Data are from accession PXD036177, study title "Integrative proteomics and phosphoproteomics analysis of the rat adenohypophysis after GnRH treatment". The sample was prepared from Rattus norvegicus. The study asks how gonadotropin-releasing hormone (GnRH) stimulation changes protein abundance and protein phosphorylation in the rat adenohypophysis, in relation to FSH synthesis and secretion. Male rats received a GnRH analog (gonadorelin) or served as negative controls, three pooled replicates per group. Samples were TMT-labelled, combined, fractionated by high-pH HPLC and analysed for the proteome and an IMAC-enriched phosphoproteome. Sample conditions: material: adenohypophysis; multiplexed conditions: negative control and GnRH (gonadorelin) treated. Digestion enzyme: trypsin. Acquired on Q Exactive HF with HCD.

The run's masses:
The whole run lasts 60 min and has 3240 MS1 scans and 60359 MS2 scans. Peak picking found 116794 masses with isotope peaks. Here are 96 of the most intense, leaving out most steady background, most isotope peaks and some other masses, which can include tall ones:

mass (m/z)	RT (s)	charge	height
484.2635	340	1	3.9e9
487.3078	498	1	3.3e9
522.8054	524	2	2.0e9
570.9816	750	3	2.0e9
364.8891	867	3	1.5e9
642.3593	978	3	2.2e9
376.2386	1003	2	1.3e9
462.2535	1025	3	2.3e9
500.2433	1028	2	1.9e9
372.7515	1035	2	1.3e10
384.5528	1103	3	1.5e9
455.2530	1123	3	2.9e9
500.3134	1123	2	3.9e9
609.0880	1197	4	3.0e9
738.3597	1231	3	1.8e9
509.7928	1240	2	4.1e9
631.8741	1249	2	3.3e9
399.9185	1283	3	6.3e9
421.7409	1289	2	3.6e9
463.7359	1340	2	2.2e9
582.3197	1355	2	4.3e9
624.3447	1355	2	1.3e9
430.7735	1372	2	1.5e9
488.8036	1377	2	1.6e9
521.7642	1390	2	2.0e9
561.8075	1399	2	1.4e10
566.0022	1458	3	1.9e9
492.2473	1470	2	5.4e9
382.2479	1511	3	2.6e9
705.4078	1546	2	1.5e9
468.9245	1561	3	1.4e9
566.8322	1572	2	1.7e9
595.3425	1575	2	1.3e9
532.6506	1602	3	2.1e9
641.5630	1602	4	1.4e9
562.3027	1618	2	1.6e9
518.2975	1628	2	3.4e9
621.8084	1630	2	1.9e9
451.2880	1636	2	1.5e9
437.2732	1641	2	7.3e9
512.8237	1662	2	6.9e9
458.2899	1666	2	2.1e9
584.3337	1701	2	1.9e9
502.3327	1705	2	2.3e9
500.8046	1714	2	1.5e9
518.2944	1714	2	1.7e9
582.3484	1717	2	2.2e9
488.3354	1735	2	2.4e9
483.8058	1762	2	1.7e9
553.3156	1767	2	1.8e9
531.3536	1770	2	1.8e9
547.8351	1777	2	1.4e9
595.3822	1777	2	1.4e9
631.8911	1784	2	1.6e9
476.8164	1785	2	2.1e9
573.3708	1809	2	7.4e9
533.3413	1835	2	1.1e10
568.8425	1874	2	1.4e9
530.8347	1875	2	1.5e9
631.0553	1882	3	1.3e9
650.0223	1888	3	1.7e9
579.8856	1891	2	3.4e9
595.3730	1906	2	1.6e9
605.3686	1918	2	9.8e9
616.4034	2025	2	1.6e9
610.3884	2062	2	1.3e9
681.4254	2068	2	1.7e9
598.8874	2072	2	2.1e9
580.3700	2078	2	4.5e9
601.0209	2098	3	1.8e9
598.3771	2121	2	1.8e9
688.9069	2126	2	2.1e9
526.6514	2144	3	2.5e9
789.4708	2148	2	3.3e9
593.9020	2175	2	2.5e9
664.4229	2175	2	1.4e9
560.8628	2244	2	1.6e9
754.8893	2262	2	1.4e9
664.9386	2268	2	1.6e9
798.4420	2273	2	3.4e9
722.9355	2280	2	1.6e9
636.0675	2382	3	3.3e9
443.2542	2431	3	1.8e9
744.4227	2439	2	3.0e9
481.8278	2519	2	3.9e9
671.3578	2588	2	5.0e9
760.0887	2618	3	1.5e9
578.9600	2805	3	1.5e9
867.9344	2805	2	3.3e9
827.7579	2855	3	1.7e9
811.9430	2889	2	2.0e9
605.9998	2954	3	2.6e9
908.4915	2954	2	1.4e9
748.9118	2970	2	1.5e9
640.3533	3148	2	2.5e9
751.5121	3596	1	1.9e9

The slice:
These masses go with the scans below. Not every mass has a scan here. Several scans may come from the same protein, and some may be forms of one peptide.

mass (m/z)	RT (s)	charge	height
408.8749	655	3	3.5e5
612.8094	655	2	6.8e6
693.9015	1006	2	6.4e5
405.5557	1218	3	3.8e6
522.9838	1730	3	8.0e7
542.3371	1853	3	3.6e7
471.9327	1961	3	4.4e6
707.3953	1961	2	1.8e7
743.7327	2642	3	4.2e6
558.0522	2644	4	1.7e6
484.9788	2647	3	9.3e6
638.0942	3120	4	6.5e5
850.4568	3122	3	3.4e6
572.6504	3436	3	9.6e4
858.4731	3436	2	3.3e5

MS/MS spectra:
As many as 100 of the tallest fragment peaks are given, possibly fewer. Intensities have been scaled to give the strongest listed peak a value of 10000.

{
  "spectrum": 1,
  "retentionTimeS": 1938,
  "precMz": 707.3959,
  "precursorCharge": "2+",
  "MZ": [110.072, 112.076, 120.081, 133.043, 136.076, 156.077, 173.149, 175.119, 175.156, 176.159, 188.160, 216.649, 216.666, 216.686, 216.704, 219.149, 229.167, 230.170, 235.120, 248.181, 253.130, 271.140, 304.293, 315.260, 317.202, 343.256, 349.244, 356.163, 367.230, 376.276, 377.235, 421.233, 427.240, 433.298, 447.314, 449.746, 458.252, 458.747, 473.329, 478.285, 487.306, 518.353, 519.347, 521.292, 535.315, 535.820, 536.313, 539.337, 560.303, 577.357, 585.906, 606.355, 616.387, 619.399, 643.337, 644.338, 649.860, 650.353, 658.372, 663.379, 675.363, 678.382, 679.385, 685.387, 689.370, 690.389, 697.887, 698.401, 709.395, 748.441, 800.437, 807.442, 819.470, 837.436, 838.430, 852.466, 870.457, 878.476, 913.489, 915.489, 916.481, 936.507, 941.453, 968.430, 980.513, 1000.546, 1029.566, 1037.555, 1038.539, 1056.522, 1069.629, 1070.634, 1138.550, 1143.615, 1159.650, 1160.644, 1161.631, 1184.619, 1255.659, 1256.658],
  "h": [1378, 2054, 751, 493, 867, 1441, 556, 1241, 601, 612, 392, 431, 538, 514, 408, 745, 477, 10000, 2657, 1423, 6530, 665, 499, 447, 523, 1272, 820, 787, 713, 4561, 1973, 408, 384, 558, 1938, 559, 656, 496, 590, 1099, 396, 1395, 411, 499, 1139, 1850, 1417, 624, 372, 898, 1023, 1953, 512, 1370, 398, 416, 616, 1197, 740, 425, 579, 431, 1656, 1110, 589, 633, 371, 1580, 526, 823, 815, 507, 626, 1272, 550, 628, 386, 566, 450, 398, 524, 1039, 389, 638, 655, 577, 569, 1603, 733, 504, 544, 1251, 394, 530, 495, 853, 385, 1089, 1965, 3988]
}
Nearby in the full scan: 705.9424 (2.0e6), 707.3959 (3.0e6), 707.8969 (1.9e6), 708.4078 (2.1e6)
Annotated peaks:
376.276	y1 +K(+229.16)
536.313	y2 +C(+57.02)
837.436	y5 +ETA
936.507	y6 +V
1037.555	y7 +T
377.235	b1 +(+229.16)-F
478.285	b2 +T
577.357	b3 +V
807.442	b5 +ET
878.476	b6 +A
690.389	y4-H2O
349.244	a1
698.401	parent-H2O^2
120.081	imm. F
133.043	imm. C(cam)
230.170	cleaved tag
What it could be:
1) (+229.16)-FTVETAC(+57.02)K(+229.16): 0.98

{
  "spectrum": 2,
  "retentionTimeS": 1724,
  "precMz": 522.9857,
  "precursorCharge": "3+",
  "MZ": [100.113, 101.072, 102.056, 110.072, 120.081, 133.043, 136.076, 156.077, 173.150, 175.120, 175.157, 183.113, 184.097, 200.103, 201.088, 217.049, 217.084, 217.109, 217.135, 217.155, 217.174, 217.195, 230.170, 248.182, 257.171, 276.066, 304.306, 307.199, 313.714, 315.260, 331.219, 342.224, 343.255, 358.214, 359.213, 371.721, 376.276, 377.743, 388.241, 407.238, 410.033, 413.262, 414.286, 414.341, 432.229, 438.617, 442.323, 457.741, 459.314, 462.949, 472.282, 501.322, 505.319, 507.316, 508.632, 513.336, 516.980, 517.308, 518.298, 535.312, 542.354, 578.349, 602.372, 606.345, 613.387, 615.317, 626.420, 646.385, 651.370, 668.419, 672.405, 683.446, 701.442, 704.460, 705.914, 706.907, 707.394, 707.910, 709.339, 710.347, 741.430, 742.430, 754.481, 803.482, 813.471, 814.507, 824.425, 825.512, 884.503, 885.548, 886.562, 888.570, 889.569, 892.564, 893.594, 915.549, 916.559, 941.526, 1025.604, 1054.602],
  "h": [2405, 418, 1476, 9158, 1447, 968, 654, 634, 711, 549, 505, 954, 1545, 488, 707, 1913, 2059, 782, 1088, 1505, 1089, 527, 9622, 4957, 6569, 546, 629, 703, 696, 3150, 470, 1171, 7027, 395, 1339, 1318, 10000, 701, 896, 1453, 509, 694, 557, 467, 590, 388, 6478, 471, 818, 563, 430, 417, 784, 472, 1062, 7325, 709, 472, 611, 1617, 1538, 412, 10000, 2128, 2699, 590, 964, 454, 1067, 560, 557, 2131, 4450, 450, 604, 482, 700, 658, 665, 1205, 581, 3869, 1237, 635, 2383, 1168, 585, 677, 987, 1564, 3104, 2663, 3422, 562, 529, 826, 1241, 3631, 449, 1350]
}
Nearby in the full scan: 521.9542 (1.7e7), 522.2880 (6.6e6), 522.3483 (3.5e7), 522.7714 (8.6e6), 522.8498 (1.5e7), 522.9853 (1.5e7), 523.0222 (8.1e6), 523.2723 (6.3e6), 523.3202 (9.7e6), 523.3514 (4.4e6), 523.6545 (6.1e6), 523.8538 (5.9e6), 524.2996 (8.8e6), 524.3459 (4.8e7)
Annotated peaks:
376.276	y1 +K(+229.16)
513.336	y2 +H
257.171	y2^2
626.420	y3 +L
313.714	y3^2
683.446	y4 +G
342.224	y4^2
754.481	y5 +A
377.743	y5^2
825.512	y6 +A
413.262	y6^2
1025.604	y8 +AE
343.255	b1 +(+229.16)-L
542.354	b3 +AQ
613.387	b4 +A
742.430	b5 +E
813.471	b6 +A
884.503	b7 +A
941.526	b8 +G
1054.602	b9 +L
315.260	a1
516.980	parent-H2O^3
517.308	parent-NH3^3
200.103	int AQ
201.088	int AE
101.072	imm. Q
102.056	imm. E
110.072	imm. H
230.170	cleaved tag
What it could be:
1) (+229.16)-LAQAEAAGLHK(+229.16): 0.99

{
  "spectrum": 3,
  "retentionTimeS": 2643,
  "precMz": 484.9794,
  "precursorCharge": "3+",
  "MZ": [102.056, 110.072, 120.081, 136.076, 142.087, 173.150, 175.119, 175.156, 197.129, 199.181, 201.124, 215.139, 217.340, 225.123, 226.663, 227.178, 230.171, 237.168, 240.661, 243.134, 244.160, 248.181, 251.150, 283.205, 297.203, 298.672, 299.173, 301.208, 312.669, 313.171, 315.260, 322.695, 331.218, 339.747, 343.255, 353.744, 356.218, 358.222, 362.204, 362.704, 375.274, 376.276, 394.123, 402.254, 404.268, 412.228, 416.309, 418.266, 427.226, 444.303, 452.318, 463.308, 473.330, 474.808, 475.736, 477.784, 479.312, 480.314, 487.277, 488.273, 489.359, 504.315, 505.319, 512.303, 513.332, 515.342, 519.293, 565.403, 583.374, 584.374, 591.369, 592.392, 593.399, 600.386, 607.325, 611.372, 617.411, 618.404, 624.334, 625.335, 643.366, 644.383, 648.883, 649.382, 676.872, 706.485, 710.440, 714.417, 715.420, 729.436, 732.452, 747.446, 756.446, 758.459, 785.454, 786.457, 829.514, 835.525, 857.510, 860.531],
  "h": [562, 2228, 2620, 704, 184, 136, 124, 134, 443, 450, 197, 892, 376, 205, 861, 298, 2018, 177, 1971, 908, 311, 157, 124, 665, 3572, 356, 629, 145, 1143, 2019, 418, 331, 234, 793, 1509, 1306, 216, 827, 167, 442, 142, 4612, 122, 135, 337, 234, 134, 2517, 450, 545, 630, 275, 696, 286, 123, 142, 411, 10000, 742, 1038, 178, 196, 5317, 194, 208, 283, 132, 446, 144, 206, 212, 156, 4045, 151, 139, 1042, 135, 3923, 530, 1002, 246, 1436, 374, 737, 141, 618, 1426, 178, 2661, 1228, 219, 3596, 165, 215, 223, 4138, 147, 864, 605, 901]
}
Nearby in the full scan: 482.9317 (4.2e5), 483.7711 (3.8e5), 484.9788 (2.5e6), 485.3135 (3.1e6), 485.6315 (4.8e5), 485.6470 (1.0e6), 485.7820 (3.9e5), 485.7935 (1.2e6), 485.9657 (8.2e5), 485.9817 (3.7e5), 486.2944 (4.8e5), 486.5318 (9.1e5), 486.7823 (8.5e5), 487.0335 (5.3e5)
Annotated peaks:
376.276	y1 +K(+229.16)
505.319	y2 +E
618.404	y3 +L
747.446	y4 +E
860.531	y5 +L
343.255	b1 +(+229.16)-I
480.314	b2 +H
240.661	b2^2
593.399	b3 +L
297.203	b3^2
706.485	b4 +L
353.744	b4^2
835.525	b5 +E
418.266	b5^2
474.808	b6^2 +L
244.160	y2-H2O^2
729.436	y4-H2O
315.260	a1
452.318	a2
565.403	a3
199.181	int LL-CO
215.139	int LE-CO
225.123	int LE-H2O
227.178	int LL
243.134	int LE
251.150	int HL
356.218	int LLE
102.056	imm. E
110.072	imm. H
230.171	cleaved tag
What it could be:
1) (+229.16)-IHLLELEK(+229.16): 0.80
2) (+229.16)-LHIIELEK(+229.16): 0.20

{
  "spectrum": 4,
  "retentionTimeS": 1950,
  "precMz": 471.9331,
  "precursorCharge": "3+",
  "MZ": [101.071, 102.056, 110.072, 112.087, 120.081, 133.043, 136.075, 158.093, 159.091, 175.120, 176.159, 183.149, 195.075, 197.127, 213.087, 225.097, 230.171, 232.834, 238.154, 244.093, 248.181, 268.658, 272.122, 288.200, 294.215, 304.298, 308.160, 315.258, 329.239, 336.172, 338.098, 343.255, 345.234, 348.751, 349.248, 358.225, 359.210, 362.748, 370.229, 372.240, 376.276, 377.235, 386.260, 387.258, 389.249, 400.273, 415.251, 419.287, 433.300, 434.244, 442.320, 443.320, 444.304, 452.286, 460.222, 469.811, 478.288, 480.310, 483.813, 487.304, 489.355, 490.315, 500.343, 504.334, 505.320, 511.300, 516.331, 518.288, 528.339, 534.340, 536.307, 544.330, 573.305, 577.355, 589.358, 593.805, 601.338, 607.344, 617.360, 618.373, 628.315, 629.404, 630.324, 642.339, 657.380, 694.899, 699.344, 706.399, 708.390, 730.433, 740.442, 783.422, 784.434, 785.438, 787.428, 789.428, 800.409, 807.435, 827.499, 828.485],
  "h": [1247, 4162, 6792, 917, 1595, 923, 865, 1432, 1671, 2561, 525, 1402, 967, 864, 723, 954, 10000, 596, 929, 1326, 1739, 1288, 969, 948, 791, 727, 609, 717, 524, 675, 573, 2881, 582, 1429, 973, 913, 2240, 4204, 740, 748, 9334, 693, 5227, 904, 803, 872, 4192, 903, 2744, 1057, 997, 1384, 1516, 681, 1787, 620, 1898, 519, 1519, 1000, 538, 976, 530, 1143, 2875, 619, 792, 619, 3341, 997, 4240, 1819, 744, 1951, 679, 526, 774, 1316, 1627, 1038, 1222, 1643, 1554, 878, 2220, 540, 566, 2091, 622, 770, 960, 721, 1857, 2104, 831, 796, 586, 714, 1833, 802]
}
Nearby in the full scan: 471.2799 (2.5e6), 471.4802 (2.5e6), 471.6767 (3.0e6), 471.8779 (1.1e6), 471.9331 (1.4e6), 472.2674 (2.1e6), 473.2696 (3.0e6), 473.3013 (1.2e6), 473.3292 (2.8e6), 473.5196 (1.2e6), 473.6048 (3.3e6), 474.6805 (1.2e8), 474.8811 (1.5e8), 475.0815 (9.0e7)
The same neutral mass as scan 1, in a different charge state and at about the same time. Recurring here: that scan's b1, b2, b3, y1 and y2.
Annotated peaks:
376.276	y1 +K(+229.16)
536.307	y2 +C(+57.02)
268.658	y2^2
607.344	y3 +A
708.390	y4 +T
377.235	b1 +(+229.16)-F
478.288	b2 +T
577.355	b3 +V
706.399	b4 +E
789.428	b5-H2O
349.248	a1
102.056	imm. E
120.081	imm. F
133.043	imm. C(cam)
230.171	cleaved tag
What it could be:
1) (+229.16)-FTVETAC(+57.02)K(+229.16): 0.99

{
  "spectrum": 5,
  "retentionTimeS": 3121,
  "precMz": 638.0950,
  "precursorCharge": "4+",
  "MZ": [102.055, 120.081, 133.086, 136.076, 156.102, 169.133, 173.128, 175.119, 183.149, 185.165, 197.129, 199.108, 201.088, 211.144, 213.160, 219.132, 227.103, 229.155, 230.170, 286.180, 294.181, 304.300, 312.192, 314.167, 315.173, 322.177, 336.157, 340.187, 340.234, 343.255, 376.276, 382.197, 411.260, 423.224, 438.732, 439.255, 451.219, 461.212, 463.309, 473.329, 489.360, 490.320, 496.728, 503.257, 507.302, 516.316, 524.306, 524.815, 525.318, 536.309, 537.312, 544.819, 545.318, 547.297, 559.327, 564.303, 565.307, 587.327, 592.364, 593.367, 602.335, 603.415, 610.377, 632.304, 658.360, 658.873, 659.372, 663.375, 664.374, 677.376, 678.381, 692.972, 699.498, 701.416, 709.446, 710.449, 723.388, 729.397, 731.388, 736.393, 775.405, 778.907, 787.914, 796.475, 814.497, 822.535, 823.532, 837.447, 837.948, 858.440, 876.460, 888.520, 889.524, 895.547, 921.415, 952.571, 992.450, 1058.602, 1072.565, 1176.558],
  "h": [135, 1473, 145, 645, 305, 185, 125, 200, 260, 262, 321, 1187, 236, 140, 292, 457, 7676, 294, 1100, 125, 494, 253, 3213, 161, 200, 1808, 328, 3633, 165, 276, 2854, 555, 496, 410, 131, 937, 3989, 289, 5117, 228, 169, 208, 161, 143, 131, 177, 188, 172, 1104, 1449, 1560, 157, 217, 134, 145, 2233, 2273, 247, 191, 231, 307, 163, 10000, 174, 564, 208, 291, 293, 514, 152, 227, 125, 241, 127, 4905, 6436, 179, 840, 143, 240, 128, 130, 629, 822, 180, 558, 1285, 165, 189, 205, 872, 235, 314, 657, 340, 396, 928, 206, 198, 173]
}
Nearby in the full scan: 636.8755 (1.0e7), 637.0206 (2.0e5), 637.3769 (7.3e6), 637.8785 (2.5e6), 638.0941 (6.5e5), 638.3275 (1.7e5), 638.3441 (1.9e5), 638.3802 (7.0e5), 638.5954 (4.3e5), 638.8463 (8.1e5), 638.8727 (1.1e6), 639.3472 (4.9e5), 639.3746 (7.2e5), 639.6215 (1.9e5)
Annotated peaks:
175.119	y1 +R
503.257	y4 +AQE
632.304	y5 +E
544.819	y7^2 +K(+229.16)V
602.335	y8^2 +D
658.873	y9^2 +L
723.388	y10^2 +E
787.914	y11^2 +E
837.447	y12^2 +V
587.327	b3 +(+229.16)-EDL
658.360	b4 +A
729.397	b5 +A
876.460	b6 +F
536.309	y7-NH3^2
778.907	y11-H2O^2
858.440	b6-H2O
559.327	a3
102.055	imm. E
120.081	imm. F
230.170	cleaved tag
659.372	y9^2+i
837.948	y12^2+i
What it could be:
1) (+229.16)-EDLAAFVEELDK(+229.16)VEAQER: 0.90

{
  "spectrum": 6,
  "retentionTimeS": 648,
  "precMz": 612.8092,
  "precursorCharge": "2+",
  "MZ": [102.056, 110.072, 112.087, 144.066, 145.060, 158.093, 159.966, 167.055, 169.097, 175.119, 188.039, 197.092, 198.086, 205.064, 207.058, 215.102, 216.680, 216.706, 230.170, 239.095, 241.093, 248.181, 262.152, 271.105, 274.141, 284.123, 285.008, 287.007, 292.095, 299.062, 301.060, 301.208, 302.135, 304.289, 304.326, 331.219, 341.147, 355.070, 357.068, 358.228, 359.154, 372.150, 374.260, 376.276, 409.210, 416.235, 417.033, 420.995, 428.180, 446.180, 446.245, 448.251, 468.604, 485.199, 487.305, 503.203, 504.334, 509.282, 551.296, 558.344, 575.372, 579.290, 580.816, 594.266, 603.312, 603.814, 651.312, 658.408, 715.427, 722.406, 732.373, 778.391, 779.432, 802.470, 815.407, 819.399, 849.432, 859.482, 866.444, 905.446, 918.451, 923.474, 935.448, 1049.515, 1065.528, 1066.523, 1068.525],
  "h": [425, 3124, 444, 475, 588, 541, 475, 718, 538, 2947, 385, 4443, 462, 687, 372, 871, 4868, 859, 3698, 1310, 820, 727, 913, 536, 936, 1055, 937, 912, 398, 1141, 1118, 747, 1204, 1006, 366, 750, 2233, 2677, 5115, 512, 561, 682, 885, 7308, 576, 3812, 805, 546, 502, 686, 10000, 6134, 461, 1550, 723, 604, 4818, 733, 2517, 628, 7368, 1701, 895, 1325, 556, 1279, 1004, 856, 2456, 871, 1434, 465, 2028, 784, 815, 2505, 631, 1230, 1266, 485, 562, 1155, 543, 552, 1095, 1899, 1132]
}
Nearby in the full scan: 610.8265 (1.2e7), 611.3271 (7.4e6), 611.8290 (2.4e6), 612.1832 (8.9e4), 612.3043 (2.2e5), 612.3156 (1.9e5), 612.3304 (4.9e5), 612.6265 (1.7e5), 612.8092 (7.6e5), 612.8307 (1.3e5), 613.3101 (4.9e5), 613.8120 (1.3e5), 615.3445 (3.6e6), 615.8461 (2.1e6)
Annotated peaks:
376.276	y1 +K(+229.16)
504.334	y2 +Q
575.372	y3 +A
722.406	y4 +M(+15.99)
779.432	y5 +G
866.444	y6 +S
923.474	y7 +G
144.066	b1 +(+42.01)-T
215.102	b2 +A
302.135	b3 +S
359.154	b4 +G
446.180	b5 +S
503.203	b6 +G
487.305	y2-NH3
558.344	y3-NH3
658.408	y4-CH4SO
715.427	y5-CH4SO
849.432	y6-NH3
859.482	y7-CH4SO
197.092	b2-H2O
284.123	b3-H2O
341.147	b4-H2O
428.180	b5-H2O
485.199	b6-H2O
274.141	a3
292.095	int SGM(+15.99)
230.170	cleaved tag
What it could be:
1) (+42.01)-TASGSGM(+15.99)AQK(+229.16): 0.99

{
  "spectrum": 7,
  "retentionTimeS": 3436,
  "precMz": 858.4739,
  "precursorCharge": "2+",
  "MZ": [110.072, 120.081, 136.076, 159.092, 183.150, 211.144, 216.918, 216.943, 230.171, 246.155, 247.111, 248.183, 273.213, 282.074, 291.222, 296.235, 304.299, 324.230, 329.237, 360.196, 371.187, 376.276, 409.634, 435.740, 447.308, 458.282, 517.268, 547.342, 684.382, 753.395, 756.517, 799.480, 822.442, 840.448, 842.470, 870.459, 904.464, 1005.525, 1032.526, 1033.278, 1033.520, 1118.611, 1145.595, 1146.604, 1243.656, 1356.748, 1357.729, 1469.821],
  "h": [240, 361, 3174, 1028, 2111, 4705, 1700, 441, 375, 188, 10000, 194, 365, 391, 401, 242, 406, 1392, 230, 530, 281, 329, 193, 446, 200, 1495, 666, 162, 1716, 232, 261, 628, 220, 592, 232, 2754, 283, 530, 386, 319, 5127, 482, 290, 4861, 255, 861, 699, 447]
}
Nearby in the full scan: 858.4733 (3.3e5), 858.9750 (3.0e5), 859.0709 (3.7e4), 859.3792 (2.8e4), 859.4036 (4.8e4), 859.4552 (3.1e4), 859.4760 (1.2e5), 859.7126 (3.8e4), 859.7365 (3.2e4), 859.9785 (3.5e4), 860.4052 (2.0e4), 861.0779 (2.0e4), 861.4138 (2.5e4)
Annotated peaks:
247.111	y2 +PM
360.196	y3 +I
329.237	b1 +(+229.16)-V
458.282	b2 +E
684.382	b4 +PE
870.459	b5 +W
1033.520	b6 +Y
1146.604	b7 +I
1243.656	b8 +P
1356.748	b9 +I
1469.821	b10 +I
1005.525	a6
1118.611	a7
183.150	int IP-CO
211.144	int IP
324.230	int IPI
136.076	imm. Y
159.092	imm. W
230.171	cleaved tag
What it could be:
1) (+229.16)-VEPEWYIPIIPM: 0.99

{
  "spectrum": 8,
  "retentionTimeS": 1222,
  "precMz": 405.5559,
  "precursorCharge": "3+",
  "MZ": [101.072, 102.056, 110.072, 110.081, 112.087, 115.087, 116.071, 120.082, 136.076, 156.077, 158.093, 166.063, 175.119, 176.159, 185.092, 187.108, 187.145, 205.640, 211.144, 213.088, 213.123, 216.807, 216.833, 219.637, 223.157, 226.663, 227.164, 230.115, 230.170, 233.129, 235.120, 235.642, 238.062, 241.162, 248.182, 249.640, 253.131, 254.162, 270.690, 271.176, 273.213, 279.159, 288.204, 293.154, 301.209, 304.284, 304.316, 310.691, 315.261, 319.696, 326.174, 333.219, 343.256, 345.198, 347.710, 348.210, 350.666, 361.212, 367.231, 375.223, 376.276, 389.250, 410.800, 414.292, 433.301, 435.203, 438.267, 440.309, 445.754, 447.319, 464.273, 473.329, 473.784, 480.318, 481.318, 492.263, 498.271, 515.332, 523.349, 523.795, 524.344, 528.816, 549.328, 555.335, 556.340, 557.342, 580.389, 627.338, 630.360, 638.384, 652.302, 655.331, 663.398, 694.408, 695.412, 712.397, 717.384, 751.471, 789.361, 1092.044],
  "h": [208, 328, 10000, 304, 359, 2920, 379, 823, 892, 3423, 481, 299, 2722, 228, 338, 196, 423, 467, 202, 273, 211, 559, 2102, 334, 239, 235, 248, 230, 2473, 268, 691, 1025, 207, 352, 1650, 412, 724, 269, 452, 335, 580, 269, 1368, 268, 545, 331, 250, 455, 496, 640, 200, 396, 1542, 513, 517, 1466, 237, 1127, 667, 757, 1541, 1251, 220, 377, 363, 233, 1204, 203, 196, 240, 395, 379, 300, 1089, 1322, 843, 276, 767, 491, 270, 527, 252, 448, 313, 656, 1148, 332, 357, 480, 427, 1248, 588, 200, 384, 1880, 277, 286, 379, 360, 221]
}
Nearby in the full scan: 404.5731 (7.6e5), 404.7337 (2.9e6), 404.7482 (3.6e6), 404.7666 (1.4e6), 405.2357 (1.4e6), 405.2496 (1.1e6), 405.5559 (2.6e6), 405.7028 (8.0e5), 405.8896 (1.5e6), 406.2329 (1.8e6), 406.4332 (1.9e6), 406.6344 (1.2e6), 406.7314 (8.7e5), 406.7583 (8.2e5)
Annotated peaks:
175.119	y1 +R
288.204	y2 +L
515.332	y4 +NL
630.360	y5 +D
361.212	b1 +(+229.16)-M
498.271	b2 +H
249.640	b2^2
293.154	b3^2 +S
350.666	b4^2 +D
158.093	y1-NH3
271.176	y2-NH3
333.219	a1
110.072	imm. H
112.087	imm. R-NH3
230.170	cleaved tag
What it could be:
1) (+229.16)-MHSDNLLR: 0.98

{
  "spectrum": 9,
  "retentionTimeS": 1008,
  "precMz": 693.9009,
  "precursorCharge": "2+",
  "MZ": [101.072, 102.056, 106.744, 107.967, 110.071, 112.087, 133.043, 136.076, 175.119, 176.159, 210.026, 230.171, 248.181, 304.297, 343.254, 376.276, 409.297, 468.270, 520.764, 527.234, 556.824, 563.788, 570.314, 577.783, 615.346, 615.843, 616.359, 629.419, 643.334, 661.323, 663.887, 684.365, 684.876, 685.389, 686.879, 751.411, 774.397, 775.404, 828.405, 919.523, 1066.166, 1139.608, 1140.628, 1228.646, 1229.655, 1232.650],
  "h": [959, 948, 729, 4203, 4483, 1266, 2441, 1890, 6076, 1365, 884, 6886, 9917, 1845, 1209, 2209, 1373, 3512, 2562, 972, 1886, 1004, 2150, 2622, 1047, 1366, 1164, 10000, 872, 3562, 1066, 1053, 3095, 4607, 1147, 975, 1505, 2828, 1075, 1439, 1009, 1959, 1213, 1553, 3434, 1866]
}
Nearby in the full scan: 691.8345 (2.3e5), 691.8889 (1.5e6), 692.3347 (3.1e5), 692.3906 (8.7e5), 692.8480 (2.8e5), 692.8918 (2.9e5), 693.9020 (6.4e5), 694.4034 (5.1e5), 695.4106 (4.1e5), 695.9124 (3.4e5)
Annotated peaks: nothing assigned
What it could be: not identified

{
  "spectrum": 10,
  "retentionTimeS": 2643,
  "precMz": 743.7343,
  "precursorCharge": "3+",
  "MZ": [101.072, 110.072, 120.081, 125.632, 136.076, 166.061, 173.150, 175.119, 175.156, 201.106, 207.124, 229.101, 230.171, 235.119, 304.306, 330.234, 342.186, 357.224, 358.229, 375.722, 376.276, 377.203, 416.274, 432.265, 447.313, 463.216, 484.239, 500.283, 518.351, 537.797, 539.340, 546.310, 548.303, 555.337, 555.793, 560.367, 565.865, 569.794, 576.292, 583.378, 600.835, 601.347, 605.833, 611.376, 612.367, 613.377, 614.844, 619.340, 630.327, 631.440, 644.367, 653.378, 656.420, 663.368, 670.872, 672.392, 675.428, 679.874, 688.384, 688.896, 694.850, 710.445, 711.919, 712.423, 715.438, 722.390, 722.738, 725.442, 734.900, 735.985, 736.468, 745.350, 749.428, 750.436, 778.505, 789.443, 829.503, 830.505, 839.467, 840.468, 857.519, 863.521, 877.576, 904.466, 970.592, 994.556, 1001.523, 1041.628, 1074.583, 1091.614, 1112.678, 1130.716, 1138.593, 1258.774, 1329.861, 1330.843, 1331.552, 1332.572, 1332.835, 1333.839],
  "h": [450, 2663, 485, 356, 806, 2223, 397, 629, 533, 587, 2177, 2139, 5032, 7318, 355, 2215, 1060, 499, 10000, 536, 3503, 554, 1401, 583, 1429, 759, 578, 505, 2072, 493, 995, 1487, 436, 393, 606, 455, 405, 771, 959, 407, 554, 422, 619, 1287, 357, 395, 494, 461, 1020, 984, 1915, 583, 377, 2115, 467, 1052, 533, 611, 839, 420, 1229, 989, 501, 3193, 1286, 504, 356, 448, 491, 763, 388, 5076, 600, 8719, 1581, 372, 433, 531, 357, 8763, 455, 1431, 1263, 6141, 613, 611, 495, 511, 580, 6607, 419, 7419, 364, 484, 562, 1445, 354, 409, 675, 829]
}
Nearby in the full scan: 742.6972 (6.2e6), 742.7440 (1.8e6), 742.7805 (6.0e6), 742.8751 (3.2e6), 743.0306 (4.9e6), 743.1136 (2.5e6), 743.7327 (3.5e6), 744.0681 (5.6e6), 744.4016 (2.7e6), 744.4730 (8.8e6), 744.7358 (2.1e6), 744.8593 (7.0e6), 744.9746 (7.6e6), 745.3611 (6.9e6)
Annotated peaks:
376.276	y1 +K(+229.16)
539.340	y2 +Y
653.378	y3 +N
750.436	y4 +P
375.722	y4^2
863.521	y5 +L
432.265	y5^2
994.556	y6 +M
1091.614	y7 +P
546.310	y7^2
614.844	y8^2 +H
663.368	y9^2 +P
377.203	b1 +(+229.16)-M(+15.99)
619.340	b3 +LE
789.443	b5 +GL
904.466	b6 +D
1001.523	b7 +P
1138.593	b8 +H
569.794	b8^2
1074.583	y7-NH3
537.797	y7-NH3^2
555.337	b3-CH4SO
725.442	b5-CH4SO
840.468	b6-CH4SO
342.186	int PML
463.216	int PHPM
110.072	imm. H
136.076	imm. Y
230.171	cleaved tag
What it could be:
1) (+229.16)-M(+15.99)LEGLDPHPMLPNYK(+229.16): 0.99
Further peaks fit a co-eluting peptide: (+229.16)-QPGVVFIAAK(+229.16), charge 2, m/z 744.47; its peaks: y2 447.313, y3 518.351, b4 611.376, y4 631.440, b5 710.445, y5 778.505, y6 877.576, b7 970.592, b8 1041.628, y9 1130.716

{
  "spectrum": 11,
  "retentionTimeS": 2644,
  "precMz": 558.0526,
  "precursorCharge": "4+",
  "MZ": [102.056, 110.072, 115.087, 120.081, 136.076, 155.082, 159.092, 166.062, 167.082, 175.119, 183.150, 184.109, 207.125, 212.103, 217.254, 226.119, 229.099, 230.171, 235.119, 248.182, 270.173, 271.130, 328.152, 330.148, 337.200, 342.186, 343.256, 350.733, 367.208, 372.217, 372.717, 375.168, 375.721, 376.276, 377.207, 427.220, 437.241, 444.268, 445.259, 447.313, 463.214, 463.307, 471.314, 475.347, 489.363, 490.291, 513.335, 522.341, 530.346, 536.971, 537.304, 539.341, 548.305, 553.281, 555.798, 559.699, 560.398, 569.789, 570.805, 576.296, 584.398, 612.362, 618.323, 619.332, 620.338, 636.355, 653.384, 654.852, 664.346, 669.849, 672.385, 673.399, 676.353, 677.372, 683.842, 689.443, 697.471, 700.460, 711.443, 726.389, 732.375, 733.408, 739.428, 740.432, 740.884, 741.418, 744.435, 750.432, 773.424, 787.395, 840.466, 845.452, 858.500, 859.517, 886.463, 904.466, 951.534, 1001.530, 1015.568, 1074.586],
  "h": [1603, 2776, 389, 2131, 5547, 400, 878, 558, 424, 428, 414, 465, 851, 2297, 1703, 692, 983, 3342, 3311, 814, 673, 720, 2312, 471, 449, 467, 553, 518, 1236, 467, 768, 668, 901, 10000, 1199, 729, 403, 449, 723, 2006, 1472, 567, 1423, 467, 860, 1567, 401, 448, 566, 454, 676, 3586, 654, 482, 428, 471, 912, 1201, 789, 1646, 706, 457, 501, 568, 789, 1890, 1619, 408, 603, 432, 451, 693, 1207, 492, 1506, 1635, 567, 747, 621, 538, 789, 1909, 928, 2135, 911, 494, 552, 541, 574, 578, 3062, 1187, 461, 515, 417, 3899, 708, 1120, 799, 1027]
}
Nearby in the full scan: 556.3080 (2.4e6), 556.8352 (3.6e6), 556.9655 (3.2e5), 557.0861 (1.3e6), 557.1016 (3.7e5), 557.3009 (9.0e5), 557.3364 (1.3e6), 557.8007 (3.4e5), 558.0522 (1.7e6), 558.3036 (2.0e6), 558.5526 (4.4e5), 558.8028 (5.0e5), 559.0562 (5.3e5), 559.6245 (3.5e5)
The same neutral mass as scan 10, in a different charge state and at about the same time. The peaks in common include that scan's b6, b7, b8^2, y1, y2, y3, y4 and y4^2.
Annotated peaks:
376.276	y1 +K(+229.16)
539.341	y2 +Y
270.173	y2^2
653.384	y3 +N
750.432	y4 +P
375.721	y4^2
377.207	b1 +(+229.16)-M(+15.99)
490.291	b2 +L
619.332	b3 +E
676.353	b4 +G
904.466	b6 +LD
1001.530	b7 +P
569.789	b8^2 +H
618.323	b9^2 +P
683.842	b10^2 +M
636.355	y3-NH3
733.408	y4-NH3
367.208	y4-NH3^2
1074.586	y7-NH3
654.852	y9-NH3^2
840.466	b6-CH4SO
886.463	b6-H2O
342.186	int PML
375.168	int PNY
463.214	int PHPM
553.281	int PMLPN
576.296	int PHPML
102.056	imm. E
110.072	imm. H
136.076	imm. Y
230.171	cleaved tag
What it could be:
1) (+229.16)-M(+15.99)LEGLDPHPMLPNYK(+229.16): 0.99

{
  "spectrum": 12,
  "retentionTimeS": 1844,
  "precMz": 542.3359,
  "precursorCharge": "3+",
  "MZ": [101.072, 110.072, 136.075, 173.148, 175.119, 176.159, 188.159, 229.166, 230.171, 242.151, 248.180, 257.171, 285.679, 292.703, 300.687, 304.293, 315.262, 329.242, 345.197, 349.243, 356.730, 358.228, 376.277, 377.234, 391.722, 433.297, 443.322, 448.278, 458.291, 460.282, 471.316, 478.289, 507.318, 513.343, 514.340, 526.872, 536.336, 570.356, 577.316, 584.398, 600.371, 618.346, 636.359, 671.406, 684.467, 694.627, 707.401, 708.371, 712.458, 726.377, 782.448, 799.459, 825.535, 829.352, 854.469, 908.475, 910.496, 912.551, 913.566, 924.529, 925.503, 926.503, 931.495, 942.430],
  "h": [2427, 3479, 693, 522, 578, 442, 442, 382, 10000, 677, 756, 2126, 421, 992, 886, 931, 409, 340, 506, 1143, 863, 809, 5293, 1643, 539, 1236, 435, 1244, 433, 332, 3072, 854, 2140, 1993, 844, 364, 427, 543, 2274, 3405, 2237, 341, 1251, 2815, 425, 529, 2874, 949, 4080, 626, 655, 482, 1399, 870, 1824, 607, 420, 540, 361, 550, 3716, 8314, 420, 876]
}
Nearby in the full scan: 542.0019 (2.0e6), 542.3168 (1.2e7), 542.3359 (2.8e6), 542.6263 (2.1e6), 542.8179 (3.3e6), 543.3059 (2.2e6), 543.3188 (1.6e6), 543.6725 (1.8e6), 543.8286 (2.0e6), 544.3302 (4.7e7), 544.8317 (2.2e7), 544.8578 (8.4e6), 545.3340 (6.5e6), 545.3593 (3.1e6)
Annotated peaks:
376.277	y1 +K(+229.16)
513.343	y2 +H
257.171	y2^2
600.371	y3 +S
300.687	y3^2
671.406	y4 +A
799.459	y5 +Q
912.551	y6 +L
358.228	b1 +(+229.16)-Q
471.316	b2 +I
584.398	b3 +L
712.458	b4 +Q
825.535	b5 +L
782.448	y5-NH3
391.722	y5-NH3^2
443.322	a2
684.467	a4
536.336	parent-NH3^3
101.072	imm. Q
110.072	imm. H
230.171	cleaved tag
What it could be:
1) (+229.16)-QILQLQASHK(+229.16) isolated at M+1: 0.90

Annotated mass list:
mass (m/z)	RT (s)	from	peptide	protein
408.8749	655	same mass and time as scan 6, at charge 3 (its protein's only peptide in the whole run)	(+42.01)-TASGSGM(+15.99)AQK(+229.16)	Cops5 (rests on one peptide)
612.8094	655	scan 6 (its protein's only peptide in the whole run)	(+42.01)-TASGSGM(+15.99)AQK(+229.16)	Cops5 (rests on one peptide)
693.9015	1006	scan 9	not assigned	-
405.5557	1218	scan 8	(+229.16)-MHSDNLLR	Pknox2
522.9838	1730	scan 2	(+229.16)-LAQAEAAGLHK(+229.16)	Top2b
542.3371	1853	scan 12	(+229.16)-QILQLQASHK(+229.16) isolated at M+1	-
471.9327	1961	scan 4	(+229.16)-FTVETAC(+57.02)K(+229.16)	Top2b
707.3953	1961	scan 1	(+229.16)-FTVETAC(+57.02)K(+229.16)	Top2b
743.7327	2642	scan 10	(+229.16)-M(+15.99)LEGLDPHPMLPNYK(+229.16)	Top2b
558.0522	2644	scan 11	(+229.16)-M(+15.99)LEGLDPHPMLPNYK(+229.16)	Top2b
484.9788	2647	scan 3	(+229.16)-IHLLELEK(+229.16) (I or L uncertain)	Pknox2
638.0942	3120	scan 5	(+229.16)-EDLAAFVEELDK(+229.16)VEAQER	Top2b
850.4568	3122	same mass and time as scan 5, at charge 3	(+229.16)-EDLAAFVEELDK(+229.16)VEAQER	Top2b
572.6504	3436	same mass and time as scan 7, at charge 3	(+229.16)-VEPEWYIPIIPM	Top2b
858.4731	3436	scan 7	(+229.16)-VEPEWYIPIIPM	Top2b

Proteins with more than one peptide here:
- Scans 1, 2, 4, 5, 7, 10 and 11: 5 peptides of DNA topoisomerase 2 (Top2b, A0A8I5Y7L4). These scans cover residues 186-193, 845-856, 888-902, 986-996 and 1175-1192 of its 1614 residues.
- Scans 3 and 8: 2 peptides of RCG58870, isoform CRA_b (Pknox2, A6KRM3). These scans cover residues 143-150 and 170-177 of its 475 residues.